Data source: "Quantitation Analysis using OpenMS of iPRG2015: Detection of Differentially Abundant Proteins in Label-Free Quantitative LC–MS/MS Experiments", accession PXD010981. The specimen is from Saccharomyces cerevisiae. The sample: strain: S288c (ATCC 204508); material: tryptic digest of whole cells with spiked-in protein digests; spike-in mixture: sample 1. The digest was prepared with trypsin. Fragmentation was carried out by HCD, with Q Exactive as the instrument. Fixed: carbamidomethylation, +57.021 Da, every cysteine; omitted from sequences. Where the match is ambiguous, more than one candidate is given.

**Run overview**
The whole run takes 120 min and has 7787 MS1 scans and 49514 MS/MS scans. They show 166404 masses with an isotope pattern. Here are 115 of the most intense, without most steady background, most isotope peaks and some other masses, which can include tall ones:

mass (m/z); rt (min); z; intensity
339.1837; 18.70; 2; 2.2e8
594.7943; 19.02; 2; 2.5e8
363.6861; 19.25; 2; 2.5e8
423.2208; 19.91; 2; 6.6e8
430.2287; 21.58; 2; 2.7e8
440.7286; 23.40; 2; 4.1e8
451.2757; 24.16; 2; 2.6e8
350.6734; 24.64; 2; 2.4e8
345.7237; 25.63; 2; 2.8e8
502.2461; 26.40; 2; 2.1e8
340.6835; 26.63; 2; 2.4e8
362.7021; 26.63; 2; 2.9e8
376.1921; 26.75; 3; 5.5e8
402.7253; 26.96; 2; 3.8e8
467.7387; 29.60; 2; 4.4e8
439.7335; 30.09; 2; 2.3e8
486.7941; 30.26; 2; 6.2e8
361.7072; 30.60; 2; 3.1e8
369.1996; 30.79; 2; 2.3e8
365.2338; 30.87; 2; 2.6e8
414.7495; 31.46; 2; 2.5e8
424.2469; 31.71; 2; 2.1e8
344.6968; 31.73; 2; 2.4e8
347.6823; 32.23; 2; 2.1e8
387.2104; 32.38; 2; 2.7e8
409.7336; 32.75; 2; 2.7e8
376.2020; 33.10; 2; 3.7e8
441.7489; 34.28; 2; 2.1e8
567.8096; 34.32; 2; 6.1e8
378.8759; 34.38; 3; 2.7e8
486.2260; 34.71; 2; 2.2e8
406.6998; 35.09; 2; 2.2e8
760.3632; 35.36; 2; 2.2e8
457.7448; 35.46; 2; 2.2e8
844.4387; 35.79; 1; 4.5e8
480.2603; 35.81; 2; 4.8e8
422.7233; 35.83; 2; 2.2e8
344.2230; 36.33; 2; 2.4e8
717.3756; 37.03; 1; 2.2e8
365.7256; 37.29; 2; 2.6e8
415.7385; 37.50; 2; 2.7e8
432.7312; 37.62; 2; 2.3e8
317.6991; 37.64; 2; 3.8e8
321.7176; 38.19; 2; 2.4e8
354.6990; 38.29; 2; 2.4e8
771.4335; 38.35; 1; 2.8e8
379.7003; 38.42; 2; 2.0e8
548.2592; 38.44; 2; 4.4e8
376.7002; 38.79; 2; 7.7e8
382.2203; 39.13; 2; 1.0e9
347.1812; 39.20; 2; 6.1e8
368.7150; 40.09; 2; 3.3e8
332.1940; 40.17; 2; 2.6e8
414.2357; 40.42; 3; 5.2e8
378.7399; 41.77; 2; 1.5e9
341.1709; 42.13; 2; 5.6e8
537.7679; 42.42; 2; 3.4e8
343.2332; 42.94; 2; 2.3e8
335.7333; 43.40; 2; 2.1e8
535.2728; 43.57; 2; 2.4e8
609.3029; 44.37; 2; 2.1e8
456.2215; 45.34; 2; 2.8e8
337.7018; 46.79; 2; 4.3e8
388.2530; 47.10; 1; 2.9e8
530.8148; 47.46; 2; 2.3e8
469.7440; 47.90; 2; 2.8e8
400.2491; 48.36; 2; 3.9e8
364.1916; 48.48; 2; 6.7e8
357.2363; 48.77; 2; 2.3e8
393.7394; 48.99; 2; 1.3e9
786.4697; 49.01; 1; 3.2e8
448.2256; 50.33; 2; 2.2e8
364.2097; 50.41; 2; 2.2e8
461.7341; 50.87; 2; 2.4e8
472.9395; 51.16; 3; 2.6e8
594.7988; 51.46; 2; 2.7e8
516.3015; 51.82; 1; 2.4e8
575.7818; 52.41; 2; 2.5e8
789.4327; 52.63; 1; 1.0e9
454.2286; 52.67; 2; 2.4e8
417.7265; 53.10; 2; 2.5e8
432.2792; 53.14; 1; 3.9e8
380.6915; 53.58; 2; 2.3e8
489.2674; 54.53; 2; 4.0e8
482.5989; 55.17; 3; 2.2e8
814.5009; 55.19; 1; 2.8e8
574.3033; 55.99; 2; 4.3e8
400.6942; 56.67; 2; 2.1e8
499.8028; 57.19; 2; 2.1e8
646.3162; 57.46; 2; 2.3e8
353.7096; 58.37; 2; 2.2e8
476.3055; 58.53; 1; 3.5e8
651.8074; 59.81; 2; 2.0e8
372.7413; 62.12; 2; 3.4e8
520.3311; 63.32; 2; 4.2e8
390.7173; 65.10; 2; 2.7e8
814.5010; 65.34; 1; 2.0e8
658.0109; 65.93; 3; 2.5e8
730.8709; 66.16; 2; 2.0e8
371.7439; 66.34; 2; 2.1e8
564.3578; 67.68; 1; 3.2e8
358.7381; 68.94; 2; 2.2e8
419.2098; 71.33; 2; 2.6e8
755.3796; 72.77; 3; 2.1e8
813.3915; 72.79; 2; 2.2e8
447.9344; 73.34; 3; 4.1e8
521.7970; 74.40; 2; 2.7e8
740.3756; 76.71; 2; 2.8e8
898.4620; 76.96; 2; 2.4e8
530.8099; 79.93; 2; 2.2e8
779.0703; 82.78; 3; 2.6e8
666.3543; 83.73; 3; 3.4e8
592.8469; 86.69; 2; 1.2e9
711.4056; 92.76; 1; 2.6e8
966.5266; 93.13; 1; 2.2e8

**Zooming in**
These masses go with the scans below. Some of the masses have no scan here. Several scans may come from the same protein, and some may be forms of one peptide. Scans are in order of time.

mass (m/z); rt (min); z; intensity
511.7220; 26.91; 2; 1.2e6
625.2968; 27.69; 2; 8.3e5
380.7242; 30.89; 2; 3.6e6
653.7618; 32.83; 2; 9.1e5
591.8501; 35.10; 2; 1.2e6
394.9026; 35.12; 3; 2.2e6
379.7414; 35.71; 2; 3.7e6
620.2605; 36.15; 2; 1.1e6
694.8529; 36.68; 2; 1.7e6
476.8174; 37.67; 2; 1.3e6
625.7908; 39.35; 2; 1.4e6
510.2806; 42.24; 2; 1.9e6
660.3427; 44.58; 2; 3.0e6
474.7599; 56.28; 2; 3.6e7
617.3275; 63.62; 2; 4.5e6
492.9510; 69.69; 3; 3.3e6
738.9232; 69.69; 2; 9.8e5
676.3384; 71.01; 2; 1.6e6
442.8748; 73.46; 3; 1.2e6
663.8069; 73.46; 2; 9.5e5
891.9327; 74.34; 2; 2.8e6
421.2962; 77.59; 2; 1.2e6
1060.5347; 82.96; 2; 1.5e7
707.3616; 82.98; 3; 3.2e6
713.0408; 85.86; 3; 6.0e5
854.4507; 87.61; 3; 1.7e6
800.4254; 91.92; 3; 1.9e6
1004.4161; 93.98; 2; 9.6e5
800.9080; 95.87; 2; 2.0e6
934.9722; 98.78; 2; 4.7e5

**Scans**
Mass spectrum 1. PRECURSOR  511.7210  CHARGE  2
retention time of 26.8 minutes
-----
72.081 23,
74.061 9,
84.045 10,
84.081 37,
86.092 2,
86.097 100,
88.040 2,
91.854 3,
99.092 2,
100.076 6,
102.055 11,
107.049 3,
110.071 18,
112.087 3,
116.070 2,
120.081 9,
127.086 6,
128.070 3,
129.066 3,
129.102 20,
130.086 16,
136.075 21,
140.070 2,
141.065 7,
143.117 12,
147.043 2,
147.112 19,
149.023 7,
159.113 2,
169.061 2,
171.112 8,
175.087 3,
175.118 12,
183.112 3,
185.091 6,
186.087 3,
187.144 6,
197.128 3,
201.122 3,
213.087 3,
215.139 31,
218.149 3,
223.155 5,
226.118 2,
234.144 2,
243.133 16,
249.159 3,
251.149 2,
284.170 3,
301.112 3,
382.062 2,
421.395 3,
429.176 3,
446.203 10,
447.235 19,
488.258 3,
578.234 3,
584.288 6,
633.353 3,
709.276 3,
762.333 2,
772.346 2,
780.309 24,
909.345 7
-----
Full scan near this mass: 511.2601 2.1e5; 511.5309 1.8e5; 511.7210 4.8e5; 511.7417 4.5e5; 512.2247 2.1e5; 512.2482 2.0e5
Best candidate: IEAMNCER
Reliability: 0.99
Protein: ATP-dependent helicase NAM7 (NAM7, P30771)
Assignments: imm E-18 (84.045); imm L/I (86.097); imm E (102.055); imm R-17 (112.087); y1 (175.118); a2 (215.139); b2 (243.133); y4 (578.234); y5 (709.276); y6 (780.309); y7 (909.345)

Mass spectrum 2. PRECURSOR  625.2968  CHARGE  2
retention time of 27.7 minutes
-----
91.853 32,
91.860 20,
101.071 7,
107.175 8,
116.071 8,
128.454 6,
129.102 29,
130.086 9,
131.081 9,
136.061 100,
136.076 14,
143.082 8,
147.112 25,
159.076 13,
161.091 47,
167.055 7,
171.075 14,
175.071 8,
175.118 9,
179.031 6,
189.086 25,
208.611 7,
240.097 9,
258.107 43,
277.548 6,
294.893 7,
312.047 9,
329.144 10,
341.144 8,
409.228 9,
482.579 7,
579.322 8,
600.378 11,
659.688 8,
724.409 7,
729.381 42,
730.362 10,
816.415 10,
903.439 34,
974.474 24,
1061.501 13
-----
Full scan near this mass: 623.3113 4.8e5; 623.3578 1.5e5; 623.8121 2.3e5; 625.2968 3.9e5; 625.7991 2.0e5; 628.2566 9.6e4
Best candidate: TSSASSPQDLEK
Reliability: 0.99
Protein: Ammonia transport outward protein 3 (ATO3, Q12359)
Assignments: imm Q (101.071); y1-18 (129.102); y1-17 (130.086); int(SA-28) (131.081); y1 (147.112); int(SA) (159.076); a2 (161.091); b2-18 (171.075); int(SS) (175.071); b2 (189.086); b3-18 (258.107); b4-18 (329.144); int(PQD) (341.144); y6 (729.381); y7 (816.415); y8 (903.439); y9 (974.474); y10 (1061.501)

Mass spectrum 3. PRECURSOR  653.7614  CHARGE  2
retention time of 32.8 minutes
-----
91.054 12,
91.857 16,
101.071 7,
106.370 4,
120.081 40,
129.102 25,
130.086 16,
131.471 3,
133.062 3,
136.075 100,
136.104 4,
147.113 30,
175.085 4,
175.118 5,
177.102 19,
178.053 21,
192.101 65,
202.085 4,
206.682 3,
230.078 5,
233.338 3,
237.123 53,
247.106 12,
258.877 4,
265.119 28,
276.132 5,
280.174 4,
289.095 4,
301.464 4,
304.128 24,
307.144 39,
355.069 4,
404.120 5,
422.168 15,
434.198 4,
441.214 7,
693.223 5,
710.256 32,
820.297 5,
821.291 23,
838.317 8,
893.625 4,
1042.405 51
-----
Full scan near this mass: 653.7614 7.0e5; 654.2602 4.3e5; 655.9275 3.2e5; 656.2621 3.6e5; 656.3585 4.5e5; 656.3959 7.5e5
Best candidate: YTGFQCQDCK
Reliability: 0.99
Protein: Protein kinase C-like 1 (PKC1, P24583)
Assignments: imm Q (101.071); imm F (120.081); y1-18 (129.102); y1-17 (130.086); imm Y (136.075); y1 (147.113); a2 (237.123); b2-18 (247.106); b2 (265.119); int(FQ) (276.132); int(QC) (289.095); b3-18 (304.128); y2 (307.144); int(CQD) (404.120); y3 (422.168); y5-17 (693.223); y5 (710.256); y6-18 (820.297); y6-17 (821.291); y6 (838.317); y8 (1042.405)

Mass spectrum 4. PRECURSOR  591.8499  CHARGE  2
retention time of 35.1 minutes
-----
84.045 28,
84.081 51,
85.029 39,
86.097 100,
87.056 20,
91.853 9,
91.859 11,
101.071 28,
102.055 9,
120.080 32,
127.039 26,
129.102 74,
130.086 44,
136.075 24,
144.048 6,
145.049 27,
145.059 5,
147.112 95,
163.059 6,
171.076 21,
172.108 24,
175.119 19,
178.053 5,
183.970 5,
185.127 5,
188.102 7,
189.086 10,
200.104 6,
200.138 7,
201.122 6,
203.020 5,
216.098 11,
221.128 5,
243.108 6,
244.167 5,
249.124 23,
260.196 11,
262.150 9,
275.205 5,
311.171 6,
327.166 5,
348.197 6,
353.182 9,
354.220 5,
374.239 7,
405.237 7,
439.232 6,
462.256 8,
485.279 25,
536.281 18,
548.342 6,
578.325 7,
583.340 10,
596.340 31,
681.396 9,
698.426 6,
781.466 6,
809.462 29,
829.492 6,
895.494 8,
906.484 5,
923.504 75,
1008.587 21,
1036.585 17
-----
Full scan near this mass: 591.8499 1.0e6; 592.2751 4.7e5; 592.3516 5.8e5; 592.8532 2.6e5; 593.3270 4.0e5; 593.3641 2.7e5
Best candidate: NTLRPVQNIK
Reliability: 0.99
Protein: E3 ubiquitin-protein ligase HEL2 (HEL2, Q05580)
Assignments: imm Q-17 (84.045); imm K-17 (84.081); imm L/I (86.097); a1 (87.056); imm Q (101.071); y1-18 (129.102); y1-17 (130.086); y1 (147.112); a2 (188.102); b2 (216.098); int(QN) (243.108); y2 (260.196); b3-18 (311.171); y3 (374.239); b7(2+) (405.237); int(PVQN) (439.232); b8(2+) (462.256); b4 (485.279); parent-17(2+) (583.340); a7 (781.466); b7 (809.462); b8-17 (906.484); b8 (923.504); a9 (1008.587); b9 (1036.585)

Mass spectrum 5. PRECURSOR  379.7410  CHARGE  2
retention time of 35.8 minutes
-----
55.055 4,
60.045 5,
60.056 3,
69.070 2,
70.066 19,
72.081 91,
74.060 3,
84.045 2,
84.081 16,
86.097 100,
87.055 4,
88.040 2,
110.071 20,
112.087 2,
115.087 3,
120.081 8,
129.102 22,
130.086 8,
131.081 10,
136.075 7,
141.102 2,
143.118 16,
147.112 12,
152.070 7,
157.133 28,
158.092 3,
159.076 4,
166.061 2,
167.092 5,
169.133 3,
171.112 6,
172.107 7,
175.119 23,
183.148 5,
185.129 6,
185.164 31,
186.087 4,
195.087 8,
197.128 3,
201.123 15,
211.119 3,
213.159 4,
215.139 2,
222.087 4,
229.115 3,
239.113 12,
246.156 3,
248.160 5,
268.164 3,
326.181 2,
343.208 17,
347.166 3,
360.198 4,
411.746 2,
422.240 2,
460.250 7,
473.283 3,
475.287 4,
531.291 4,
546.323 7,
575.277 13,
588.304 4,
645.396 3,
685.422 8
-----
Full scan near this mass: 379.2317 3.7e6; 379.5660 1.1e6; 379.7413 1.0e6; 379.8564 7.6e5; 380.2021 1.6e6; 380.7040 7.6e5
Best candidate: LVANITK
Reliability: 0.80
Protein: A-factor-processing enzyme (STE23, Q06010), if the peptide is right
Assignments: imm V (72.081); imm T (74.060); imm K-17 (84.081); imm L/I (86.097); imm N (87.055); y1-18 (129.102); y1-17 (130.086); int(VA-28) (143.118); y1 (147.112); int(AN-28) (158.092); int(VA) (171.112); a2 (185.164); int(AN) (186.087); int(IT-18) (197.128); b2 (213.159); int(IT) (215.139); y2 (248.160); y4 (475.287); y5 (546.323); y6 (645.396)

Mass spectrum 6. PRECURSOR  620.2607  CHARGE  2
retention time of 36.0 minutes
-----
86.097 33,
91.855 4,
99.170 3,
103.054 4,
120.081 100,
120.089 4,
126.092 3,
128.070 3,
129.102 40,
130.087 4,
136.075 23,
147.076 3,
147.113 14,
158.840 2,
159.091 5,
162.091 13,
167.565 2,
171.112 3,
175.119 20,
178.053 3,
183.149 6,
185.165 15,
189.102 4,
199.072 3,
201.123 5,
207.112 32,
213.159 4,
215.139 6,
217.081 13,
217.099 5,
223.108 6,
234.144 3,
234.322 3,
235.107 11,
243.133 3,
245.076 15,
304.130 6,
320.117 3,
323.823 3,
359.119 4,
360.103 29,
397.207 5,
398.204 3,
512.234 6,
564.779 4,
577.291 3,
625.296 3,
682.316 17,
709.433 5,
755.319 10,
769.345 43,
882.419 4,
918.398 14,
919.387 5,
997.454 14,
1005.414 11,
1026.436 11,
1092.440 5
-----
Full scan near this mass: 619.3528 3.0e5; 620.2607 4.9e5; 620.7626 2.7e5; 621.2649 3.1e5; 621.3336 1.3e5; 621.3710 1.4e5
Best candidate: FSSYNEDYSK
Reliability: 0.99
Protein: E3 ubiquitin-protein ligase HEL2 (HEL2, Q05580)
Assignments: imm F (120.081); y1-18 (129.102); y1-17 (130.087); imm Y (136.075); y1 (147.113); a2 (207.112); b2-18 (217.099); y2 (234.144); b2 (235.107); b3-18 (304.130); int(NED) (359.119); y3 (397.207); y4 (512.234); y6 (755.319); y8 (1005.414); y9 (1092.440)

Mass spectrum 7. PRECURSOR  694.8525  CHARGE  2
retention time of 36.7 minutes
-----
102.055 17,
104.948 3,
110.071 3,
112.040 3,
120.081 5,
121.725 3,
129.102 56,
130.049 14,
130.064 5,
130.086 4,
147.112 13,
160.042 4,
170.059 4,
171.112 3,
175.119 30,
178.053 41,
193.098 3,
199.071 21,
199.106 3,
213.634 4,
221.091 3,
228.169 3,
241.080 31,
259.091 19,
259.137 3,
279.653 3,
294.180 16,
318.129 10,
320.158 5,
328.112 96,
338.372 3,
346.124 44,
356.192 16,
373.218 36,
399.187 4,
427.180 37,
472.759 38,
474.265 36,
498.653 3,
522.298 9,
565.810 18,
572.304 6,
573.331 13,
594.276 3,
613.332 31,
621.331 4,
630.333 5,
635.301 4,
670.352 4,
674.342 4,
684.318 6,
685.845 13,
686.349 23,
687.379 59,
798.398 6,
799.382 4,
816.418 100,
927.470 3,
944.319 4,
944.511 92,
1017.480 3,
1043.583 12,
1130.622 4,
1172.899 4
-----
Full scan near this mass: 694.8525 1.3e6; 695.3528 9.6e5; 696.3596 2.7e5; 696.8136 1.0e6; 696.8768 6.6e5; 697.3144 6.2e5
Best candidate: [+42.0106]-SESVKENVTPTR
Reliability: 0.99
Protein: E3 ubiquitin-protein ligase HEL2 (HEL2, Q05580)
Assignments: a1 (102.055); b1 (130.049); int(TP-28) (171.112); y1 (175.119); int(TP) (199.106); int(VK) (228.169); b2-18 (241.080); b2 (259.091); y2-17 (259.137); a3 (318.129); b3-18 (328.112); b3 (346.124); y3-17 (356.192); y3 (373.218); b4-18 (427.180); y8(2+) (472.759); y4 (474.265); y9(2+) (522.298); y10(2+) (565.810); y5 (573.331); y11-18(2+) (621.331); y11(2+) (630.333); y6-17 (670.352); b6-18 (684.318); parent-18(2+) (685.845); y6 (687.379); y7 (816.418); y8 (944.511); y9 (1043.583); y10 (1130.622)

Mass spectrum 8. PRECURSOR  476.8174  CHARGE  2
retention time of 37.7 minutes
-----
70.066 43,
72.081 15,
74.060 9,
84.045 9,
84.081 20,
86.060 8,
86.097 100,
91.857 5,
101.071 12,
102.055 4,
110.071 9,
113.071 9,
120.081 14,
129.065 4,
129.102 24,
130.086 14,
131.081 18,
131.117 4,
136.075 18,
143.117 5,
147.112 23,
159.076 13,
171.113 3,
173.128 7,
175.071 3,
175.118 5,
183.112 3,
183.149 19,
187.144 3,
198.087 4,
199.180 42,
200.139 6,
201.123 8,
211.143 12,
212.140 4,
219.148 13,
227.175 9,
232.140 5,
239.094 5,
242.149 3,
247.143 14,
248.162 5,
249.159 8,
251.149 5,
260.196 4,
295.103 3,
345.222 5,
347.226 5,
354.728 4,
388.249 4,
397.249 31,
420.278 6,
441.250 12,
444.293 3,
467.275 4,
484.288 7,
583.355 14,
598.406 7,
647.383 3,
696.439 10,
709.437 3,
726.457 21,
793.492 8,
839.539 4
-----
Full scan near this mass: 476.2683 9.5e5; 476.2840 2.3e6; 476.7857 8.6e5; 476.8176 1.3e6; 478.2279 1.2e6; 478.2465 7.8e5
Best candidate: IIQVRPVK
Reliability: 0.90
Protein: A-factor-processing enzyme (STE23, Q06010)
Assignments: imm P (70.066); imm V (72.081); imm Q-17 (84.045); imm K-17 (84.081); imm L/I (86.097); imm Q (101.071); y1-18 (129.102); y1-17 (130.086); y1 (147.112); a2 (199.180); b2 (227.175); int(IQ) (242.149); b6-18(2+) (345.222); y7(2+) (420.278); y5 (598.406); y6-17 (709.437); y6 (726.457); y7 (839.539)

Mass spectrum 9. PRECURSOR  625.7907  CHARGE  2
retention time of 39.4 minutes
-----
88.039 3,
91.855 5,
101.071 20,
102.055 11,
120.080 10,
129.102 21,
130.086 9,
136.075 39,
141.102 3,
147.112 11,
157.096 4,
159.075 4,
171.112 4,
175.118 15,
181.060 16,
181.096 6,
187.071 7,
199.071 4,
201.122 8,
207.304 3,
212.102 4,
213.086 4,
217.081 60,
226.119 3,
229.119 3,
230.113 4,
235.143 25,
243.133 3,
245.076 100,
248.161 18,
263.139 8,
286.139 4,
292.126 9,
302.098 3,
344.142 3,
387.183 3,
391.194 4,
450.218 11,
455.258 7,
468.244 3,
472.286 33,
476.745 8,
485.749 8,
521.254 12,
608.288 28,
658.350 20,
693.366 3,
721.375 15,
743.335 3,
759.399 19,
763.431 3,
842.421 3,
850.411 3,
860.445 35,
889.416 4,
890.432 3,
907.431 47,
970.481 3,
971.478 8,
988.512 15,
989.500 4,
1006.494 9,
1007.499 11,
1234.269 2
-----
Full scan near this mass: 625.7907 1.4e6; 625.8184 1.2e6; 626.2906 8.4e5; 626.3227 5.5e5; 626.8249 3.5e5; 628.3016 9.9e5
Best candidate: DEVGELSASDTK
Reliability: 0.99
Protein: ATP-dependent helicase NAM7 (NAM7, P30771)
Assignments: a1 (88.039); imm E (102.055); y1-18 (129.102); y1-17 (130.086); y1 (147.112); int(VG) (157.096); int(SA) (159.075); int(GE) (187.071); int(LS) (201.122); a2 (217.081); int(EV) (229.119); int(EL) (243.133); b2 (245.076); y2 (248.161); int(EVG) (286.139); b3 (344.142); int(GELS) (387.183); y4 (450.218); y5 (521.254); y6 (608.288); y7 (721.375); y8 (850.411); y9-18 (889.416); y9 (907.431); y10 (1006.494); y10 M+1 (1007.499)

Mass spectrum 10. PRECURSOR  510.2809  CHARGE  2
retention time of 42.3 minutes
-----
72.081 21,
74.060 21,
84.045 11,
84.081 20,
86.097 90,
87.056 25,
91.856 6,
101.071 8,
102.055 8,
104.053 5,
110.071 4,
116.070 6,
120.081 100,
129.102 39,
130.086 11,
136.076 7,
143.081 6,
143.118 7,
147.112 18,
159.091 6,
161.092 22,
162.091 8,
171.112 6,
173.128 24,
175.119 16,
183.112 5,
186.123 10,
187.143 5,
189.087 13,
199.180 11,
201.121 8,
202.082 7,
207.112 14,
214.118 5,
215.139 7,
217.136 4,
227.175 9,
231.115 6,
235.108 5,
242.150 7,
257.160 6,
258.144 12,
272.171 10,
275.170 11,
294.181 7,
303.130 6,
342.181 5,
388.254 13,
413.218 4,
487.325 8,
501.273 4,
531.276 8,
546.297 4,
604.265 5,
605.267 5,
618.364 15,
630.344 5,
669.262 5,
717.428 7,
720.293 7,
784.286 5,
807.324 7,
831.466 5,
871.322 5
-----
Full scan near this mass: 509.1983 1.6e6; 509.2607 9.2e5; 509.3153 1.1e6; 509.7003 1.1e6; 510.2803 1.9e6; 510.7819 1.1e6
Best candidate: TSNVMVIQK
Reliability: 0.99
Protein: Protein kinase C-like 1 (PKC1, P24583)
Assignments: imm V (72.081); a1 (74.060); imm Q-17 (84.045); imm K-17 (84.081); imm L/I (86.097); imm N (87.056); imm Q (101.071); imm M (104.053); y1-18 (129.102); y1-17 (130.086); y1 (147.112); a2 (161.092); b2 (189.087); y2-18 (257.160); y2-17 (258.144); y2 (275.170); b3 (303.130); y3 (388.254); y4 (487.325); parent-18(2+) (501.273); y5 (618.364); y6 (717.428); y7 (831.466)

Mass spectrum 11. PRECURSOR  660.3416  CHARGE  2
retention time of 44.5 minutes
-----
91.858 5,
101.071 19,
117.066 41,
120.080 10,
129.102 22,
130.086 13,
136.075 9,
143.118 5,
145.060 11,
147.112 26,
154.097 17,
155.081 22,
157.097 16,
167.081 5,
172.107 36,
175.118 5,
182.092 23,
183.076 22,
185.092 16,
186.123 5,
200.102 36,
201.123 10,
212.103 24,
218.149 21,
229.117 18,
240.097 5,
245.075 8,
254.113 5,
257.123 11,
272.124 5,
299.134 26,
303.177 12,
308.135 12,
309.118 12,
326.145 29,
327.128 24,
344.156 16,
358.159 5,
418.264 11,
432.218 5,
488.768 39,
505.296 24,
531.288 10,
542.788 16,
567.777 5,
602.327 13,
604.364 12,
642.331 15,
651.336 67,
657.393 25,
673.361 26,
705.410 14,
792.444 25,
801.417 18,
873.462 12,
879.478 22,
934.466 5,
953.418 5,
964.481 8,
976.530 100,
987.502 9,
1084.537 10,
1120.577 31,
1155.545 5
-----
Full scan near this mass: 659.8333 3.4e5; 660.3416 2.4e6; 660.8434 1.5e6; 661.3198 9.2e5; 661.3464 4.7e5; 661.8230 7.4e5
Best candidate: QAGSPSSTVSSLAK
Reliability: 0.99
Protein: A-factor-processing enzyme (STE23, Q06010)
Assignments: a1 (101.071); int(GS-28) (117.066); y1-18 (129.102); y1-17 (130.086); int(GS) (145.060); y1 (147.112); int(SP-28) (157.097); int(SP-18) (167.081); a2 (172.107); b2-18 (182.092); b2-17 (183.076); int(SP) (185.092); b2 (200.102); y2-17 (201.123); y2 (218.149); b3-17 (240.097); int(SPS-18) (254.113); b3 (257.123); int(SPS) (272.124); b4-18 (326.145); b4-17 (327.128); b4 (344.156); y4 (418.264); y10(2+) (488.768); y5 (505.296); y6 (604.364); parent-18(2+) (651.336); y7 (705.410); y8 (792.444); y9 (879.478); y10 (976.530); y12 (1120.577)

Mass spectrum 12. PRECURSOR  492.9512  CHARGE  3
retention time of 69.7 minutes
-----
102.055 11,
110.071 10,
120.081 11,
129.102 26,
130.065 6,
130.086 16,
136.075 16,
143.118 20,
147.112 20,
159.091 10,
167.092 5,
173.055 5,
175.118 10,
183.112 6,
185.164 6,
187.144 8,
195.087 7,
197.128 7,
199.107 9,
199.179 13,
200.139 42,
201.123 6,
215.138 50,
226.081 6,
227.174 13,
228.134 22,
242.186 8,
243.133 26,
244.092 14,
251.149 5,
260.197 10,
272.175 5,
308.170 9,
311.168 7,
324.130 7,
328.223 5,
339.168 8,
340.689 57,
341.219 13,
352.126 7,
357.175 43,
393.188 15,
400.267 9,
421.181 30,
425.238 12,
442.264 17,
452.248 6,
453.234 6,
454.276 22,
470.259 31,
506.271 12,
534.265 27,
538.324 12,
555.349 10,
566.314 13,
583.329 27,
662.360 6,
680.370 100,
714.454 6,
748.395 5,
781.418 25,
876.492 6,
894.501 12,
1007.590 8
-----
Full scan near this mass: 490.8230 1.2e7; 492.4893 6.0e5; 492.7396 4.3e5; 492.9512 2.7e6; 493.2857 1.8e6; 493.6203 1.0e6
Best candidate: LENILLTPEGHIK
Reliability: 0.99
Protein: Protein kinase C-like 1 (PKC1, P24583)
Assignments: imm E (102.055); imm H (110.071); y1-18 (129.102); y1-17 (130.086); y1 (147.112); int(GH-28) (167.092); int(GH) (195.087); int(TP) (199.107); int(IL-28) (199.179); int(NI-28) (200.139); a2 (215.138); int(EN-18) (226.081); int(IL) (227.174); int(NI) (228.134); y2-18 (242.186); b2 (243.133); int(EN) (244.092); int(HI) (251.149); y2 (260.197); int(GHI) (308.170); int(EGH) (324.130); int(LLT) (328.223); b3-18 (339.168); y6(2+) (340.689); int(NIL) (341.219); b3 (357.175); int(PEGH) (421.181); a4 (442.264); b4-18 (452.248); b4-17 (453.234); y4 (454.276); b4 (470.259); int(PEGHI) (534.265); b5-17 (566.314); y6-18 (662.360); y6 (680.370); y7 (781.418); y8-18 (876.492); y8 (894.501); y9 (1007.590)

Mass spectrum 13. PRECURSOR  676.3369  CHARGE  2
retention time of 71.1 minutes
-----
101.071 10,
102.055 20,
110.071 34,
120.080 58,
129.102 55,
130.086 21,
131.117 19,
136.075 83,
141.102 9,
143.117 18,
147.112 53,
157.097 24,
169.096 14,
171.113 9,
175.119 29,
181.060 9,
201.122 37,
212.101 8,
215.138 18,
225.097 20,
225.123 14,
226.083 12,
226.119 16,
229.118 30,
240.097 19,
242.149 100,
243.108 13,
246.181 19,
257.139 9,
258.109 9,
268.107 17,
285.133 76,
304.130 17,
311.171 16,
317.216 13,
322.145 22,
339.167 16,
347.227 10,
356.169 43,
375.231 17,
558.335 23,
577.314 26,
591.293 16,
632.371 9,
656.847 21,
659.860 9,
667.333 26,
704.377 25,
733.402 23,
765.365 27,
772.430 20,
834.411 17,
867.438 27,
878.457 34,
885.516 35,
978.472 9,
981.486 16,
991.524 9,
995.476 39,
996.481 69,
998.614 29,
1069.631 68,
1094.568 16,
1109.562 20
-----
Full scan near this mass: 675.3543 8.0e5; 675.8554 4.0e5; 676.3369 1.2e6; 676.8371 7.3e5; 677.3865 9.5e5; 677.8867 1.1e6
Best candidate: QNLEYLEDSLK
Reliability: 0.99
Protein: Protein kinase C-like 1 (PKC1, P24583)
Assignments: a1 (101.071); imm E (102.055); y1-18 (129.102); y1-17 (130.086); imm Y (136.075); y1 (147.112); b2-18 (225.097); b2-17 (226.083); b2 (243.108); b3-17 (339.167); y3 (347.227); y5 (591.293); parent-18(2+) (667.333); y6 (704.377); y7 (867.438); y8-18 (978.472); y8 (996.481); y9 (1109.562)

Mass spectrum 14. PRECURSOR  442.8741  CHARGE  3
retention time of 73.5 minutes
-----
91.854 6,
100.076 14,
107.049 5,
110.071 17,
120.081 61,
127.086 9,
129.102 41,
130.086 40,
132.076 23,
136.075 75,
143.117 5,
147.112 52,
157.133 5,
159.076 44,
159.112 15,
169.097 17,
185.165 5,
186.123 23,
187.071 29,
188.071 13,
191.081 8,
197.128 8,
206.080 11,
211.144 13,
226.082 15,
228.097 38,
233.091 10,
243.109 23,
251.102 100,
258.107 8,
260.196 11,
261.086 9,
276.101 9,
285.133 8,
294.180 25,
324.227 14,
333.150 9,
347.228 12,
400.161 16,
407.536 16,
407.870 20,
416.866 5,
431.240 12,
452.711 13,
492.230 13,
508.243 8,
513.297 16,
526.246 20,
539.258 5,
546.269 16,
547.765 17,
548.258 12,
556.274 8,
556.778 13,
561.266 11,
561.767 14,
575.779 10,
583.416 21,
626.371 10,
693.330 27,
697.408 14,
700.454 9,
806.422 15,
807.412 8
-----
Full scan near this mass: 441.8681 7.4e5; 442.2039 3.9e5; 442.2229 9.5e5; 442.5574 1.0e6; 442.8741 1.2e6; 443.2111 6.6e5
Best candidate: DYNQLFDHFK
Reliability: 0.99
Protein: E3 ubiquitin-protein ligase HEL2 (HEL2, Q05580)
Assignments: imm H (110.071); imm F (120.081); y1-18 (129.102); y1-17 (130.086); imm Y (136.075); y1 (147.112); a2 (251.102); b2-18 (261.086); y2 (294.180); int(FDH) (400.161); y3 (431.240); y4 (546.269); y5 (693.330); y6 (806.422)

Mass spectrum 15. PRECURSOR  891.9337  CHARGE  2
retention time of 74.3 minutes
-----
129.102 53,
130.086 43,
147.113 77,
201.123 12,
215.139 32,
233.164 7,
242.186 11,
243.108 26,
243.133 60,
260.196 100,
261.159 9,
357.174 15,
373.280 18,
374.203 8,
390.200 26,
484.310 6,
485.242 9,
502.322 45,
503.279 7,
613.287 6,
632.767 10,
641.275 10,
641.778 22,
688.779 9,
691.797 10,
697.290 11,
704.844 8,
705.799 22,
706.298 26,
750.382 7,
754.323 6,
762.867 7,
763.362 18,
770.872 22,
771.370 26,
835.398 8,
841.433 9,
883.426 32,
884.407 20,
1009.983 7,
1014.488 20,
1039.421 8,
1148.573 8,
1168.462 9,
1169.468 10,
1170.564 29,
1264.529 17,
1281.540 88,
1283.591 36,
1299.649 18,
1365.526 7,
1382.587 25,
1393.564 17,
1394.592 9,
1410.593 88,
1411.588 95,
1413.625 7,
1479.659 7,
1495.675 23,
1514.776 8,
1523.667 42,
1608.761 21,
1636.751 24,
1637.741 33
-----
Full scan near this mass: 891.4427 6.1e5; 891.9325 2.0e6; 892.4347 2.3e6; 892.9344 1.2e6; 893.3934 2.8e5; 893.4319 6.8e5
Best candidate: none found

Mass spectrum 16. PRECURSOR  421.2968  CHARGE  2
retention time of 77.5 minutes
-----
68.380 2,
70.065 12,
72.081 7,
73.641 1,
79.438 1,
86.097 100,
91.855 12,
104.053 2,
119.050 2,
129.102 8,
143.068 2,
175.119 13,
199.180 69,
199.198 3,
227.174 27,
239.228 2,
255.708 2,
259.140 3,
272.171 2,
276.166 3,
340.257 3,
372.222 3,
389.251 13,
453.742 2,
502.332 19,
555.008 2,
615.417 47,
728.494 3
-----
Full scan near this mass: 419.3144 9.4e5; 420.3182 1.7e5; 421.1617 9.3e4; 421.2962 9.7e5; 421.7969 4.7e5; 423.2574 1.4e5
Best candidate: LIILLTR
Reliability: 0.99
Protein: A-factor-processing enzyme (STE23, Q06010)
Assignments: imm L/I (86.097); y1 (175.119); a2 (199.180); b2 (227.174); y2-17 (259.140); y2 (276.166); b3 (340.257); y3-17 (372.222); y3 (389.251); y4 (502.332); y5 (615.417); y6 (728.494)

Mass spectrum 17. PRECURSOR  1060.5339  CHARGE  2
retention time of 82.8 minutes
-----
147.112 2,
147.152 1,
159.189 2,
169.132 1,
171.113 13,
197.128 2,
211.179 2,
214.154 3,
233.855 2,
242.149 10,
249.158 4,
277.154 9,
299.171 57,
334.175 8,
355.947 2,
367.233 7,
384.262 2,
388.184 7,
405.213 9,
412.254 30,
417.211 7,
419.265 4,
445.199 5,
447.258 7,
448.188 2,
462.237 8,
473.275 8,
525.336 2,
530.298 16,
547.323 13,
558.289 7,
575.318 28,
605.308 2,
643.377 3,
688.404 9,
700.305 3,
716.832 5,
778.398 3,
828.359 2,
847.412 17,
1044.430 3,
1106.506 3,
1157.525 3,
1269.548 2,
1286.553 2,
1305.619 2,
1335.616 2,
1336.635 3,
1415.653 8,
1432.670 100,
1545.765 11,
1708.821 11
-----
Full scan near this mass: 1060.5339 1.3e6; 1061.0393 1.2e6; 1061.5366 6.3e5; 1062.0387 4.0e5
Best candidate: GIQIYIPTQCVNQSELEK
Reliability: 0.99
Protein: Hydroxymethylglutaryl-CoA synthase (ERG13, P54839)
Assignments: y1 (147.112); b2 (171.113); int(IQ-28) (214.154); int(IQ) (242.149); int(IY-28) (249.158); int(IY) (277.154); b3 (299.171); a4 (384.262); int(QIY) (405.213); b4 (412.254); a5 (547.323); b5-17 (558.289); b5 (575.318); y5 (605.308); b6 (688.404); int(PTQCVN) (700.305); y12(2+) (716.832); y7 (847.412); y9 (1106.506); y11 (1335.616); y12-17 (1415.653); y12 (1432.670); y13 (1545.765); y14 (1708.821)

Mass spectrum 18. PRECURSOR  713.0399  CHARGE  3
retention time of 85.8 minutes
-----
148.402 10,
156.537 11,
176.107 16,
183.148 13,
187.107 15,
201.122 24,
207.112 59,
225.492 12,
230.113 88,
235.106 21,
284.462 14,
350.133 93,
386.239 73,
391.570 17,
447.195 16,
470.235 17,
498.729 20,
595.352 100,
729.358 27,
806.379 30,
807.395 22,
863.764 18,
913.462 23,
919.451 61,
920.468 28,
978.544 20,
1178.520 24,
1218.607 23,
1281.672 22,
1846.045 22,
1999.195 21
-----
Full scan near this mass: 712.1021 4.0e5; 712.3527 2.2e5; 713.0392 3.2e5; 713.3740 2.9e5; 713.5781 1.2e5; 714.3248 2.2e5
Best candidate: none found

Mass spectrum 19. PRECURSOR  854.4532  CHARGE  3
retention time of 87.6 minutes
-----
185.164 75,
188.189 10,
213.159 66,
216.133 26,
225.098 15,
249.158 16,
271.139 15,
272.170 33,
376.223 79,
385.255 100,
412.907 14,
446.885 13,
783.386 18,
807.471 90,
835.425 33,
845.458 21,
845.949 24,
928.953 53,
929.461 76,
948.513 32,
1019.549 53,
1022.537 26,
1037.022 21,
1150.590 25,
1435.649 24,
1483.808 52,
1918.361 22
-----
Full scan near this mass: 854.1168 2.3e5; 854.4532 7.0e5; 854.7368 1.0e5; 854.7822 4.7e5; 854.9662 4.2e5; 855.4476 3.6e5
Best candidate: no peptide assigned

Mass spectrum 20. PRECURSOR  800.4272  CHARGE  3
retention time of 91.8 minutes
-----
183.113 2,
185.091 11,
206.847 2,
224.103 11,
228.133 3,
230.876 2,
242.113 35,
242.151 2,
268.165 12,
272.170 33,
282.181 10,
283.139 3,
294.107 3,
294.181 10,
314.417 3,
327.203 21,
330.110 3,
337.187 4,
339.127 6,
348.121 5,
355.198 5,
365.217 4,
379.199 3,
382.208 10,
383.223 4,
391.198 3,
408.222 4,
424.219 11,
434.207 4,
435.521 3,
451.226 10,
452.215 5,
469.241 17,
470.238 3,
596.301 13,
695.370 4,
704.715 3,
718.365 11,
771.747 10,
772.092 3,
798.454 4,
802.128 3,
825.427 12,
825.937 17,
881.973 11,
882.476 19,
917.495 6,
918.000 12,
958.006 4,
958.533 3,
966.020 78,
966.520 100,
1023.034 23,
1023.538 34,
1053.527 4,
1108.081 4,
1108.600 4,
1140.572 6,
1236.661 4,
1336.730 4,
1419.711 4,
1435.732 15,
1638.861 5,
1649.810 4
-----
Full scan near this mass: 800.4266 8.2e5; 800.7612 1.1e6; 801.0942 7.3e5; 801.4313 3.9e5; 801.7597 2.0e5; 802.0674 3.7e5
Best candidate: SPGLNPALTLPRPNEFVSTNFK
Reliability: 0.99
Protein: A-factor-processing enzyme (STE23, Q06010)
Assignments: b2 (185.091); b3-18 (224.103); int(LN) (228.133); b3 (242.113); int(PGL) (268.165); int(PAL) (282.181); int(NPA) (283.139); y2 (294.181); a4 (327.203); b4-18 (337.187); b4 (355.198); int(PGLN) (382.208); y3-17 (391.198); y3 (408.222); b5-18 (451.226); b5-17 (452.215); b5 (469.241); y5 (596.301); y6 (695.370); y12(2+) (718.365); y14(2+) (825.427); y15(2+) (881.973); y15(2+) M+1 (882.476); y16(2+) (917.495); y16(2+) M+1 (918.000); y17(2+) (966.020); y17(2+) M+1 (966.520); y18(2+) (1023.034); y18(2+) M+1 (1023.538); y20(2+) (1108.081); y12 (1435.732)

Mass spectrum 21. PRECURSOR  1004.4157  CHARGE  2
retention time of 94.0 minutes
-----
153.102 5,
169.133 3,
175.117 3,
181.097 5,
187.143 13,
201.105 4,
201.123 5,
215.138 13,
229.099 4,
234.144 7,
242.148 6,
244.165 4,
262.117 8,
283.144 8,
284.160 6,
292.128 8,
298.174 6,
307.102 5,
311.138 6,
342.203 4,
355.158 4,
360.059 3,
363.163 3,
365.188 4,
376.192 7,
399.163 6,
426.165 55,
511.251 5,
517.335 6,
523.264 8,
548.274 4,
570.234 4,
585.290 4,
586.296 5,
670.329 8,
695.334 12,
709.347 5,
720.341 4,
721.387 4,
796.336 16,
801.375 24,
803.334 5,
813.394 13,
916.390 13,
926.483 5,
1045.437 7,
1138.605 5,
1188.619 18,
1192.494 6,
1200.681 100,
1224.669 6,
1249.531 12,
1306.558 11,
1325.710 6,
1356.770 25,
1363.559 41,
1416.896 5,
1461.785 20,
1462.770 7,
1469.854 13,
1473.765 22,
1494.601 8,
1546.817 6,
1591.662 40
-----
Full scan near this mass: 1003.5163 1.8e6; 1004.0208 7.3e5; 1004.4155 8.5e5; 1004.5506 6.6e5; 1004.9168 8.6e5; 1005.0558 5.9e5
Best candidate: GSAGGSPMGGGFEDMFFNSR
Reliability: 0.99
Protein: Protein HLJ1 (HLJ1, P48353)
Assignments: y1 (175.117); int(GGF) (262.117); y3 (376.192); b6-18 (399.163); y4 (523.264); y5 (670.329); y14(2+) (796.336); y6 (801.375); y7 (916.390); y8 (1045.437); y9 (1192.494); y10 (1249.531); y11 (1306.558); y12 (1363.559); y13 (1494.601); y14 (1591.662)

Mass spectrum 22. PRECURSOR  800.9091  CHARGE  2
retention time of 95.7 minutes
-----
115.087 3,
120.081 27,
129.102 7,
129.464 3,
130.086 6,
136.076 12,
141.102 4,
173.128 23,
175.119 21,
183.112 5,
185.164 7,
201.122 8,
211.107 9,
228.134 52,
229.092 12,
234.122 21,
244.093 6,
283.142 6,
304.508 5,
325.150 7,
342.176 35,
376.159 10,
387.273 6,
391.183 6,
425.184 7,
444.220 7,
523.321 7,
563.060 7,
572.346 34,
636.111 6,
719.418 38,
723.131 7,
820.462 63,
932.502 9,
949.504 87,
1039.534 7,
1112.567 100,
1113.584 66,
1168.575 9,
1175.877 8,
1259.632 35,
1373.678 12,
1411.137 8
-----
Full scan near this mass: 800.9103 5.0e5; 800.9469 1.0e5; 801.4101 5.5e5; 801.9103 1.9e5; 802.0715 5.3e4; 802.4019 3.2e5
Best candidate: INNFYETFGQVLR
Reliability: 0.99
Protein: A-factor-processing enzyme (STE23, Q06010)
Assignments: imm F (120.081); imm Y (136.076); y1 (175.119); b2-17 (211.107); b2 (228.134); int(NN) (229.092); b3-17 (325.150); b3 (342.176); int(NNF) (376.159); y3 (387.273); y5 (572.346); y6 (719.418); y7 (820.462); y8 (949.504); y9 (1112.567); y10 (1259.632); y11 (1373.678)

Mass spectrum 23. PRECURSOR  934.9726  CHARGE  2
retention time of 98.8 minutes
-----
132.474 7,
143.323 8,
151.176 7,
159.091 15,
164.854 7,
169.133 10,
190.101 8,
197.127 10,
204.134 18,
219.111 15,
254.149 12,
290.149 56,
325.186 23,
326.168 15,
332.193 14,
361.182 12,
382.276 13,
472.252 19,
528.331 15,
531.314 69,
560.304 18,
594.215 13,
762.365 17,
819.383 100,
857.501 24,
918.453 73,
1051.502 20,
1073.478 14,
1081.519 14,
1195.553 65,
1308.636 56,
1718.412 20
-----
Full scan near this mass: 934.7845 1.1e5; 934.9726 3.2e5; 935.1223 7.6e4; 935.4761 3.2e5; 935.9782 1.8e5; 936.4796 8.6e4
Best candidate: AAFASLLNYVGSDDLQGK
Reliability: 0.99
Protein: Hydroxymethylglutaryl-CoA synthase (ERG13, P54839)
Assignments: y2 (204.134); int(AF) (219.111); b3 (290.149); y3 (332.193); b4 (361.182); y5 (560.304); y7 (762.365); y8 (819.383); y9 (918.453); y10 (1081.519); y11 (1195.553); y12 (1308.636)

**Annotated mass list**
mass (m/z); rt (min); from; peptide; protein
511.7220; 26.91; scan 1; IEAMNCER; NAM7
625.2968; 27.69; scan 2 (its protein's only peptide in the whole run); TSSASSPQDLEK; ATO3 (rests on one peptide)
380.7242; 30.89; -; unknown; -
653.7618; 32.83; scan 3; YTGFQCQDCK; PKC1
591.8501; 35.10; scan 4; NTLRPVQNIK; HEL2
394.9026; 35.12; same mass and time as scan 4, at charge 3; NTLRPVQNIK; HEL2
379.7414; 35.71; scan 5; LVANITK (uncertain); STE23, if the peptide is right
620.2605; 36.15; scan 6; FSSYNEDYSK; HEL2
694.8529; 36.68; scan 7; [+42.0106]-SESVKENVTPTR; HEL2
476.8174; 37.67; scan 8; IIQVRPVK; STE23
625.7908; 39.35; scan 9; DEVGELSASDTK; NAM7
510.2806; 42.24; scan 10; TSNVMVIQK; PKC1
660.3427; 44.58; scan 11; QAGSPSSTVSSLAK; STE23
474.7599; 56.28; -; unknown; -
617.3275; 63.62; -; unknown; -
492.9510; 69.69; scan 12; LENILLTPEGHIK; PKC1
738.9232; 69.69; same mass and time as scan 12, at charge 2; LENILLTPEGHIK; PKC1
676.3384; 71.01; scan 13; QNLEYLEDSLK; PKC1
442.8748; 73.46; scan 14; DYNQLFDHFK; HEL2
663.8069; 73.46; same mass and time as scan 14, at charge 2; DYNQLFDHFK; HEL2
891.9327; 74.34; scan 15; unknown; -
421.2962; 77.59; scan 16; LIILLTR; STE23
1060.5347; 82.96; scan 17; GIQIYIPTQCVNQSELEK; ERG13
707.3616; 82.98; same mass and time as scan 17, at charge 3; GIQIYIPTQCVNQSELEK; ERG13
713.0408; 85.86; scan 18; unknown; -
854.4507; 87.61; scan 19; unknown; -
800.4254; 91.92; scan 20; SPGLNPALTLPRPNEFVSTNFK; STE23
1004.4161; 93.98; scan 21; GSAGGSPMGGGFEDMFFNSR; HLJ1
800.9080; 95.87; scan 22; INNFYETFGQVLR; STE23
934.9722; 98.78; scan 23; AAFASLLNYVGSDDLQGK; ERG13

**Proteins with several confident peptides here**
- Scans 1 and 9: 2 peptides of ATP-dependent helicase NAM7 (NAM7, P30771). These scans cover residues 519-530 and 704-711 of its 971 residues.
- Scans 3, 10, 12 and 13: 4 peptides of Protein kinase C-like 1 (PKC1, P24583). These scans cover residues 31-39, 49-59, 437-446 and 952-964 of its 1151 residues.
- Scans 4, 6, 7 and 14: 4 peptides of E3 ubiquitin-protein ligase HEL2 (HEL2, Q05580). These scans cover residues 2-13, 265-274, 389-398 and 518-527 of its 639 residues.
- Scans 8, 11, 16, 20 and 22: 5 peptides of A-factor-processing enzyme (STE23, Q06010). These scans cover residues 311-318, 436-449, 524-545, 648-654 and 872-884 of its 1027 residues. Scan 5 may belong here too.
- Scans 17 and 23: 2 peptides of Hydroxymethylglutaryl-CoA synthase (ERG13, P54839). These scans cover residues 53-70 and 379-396 of its 491 residues.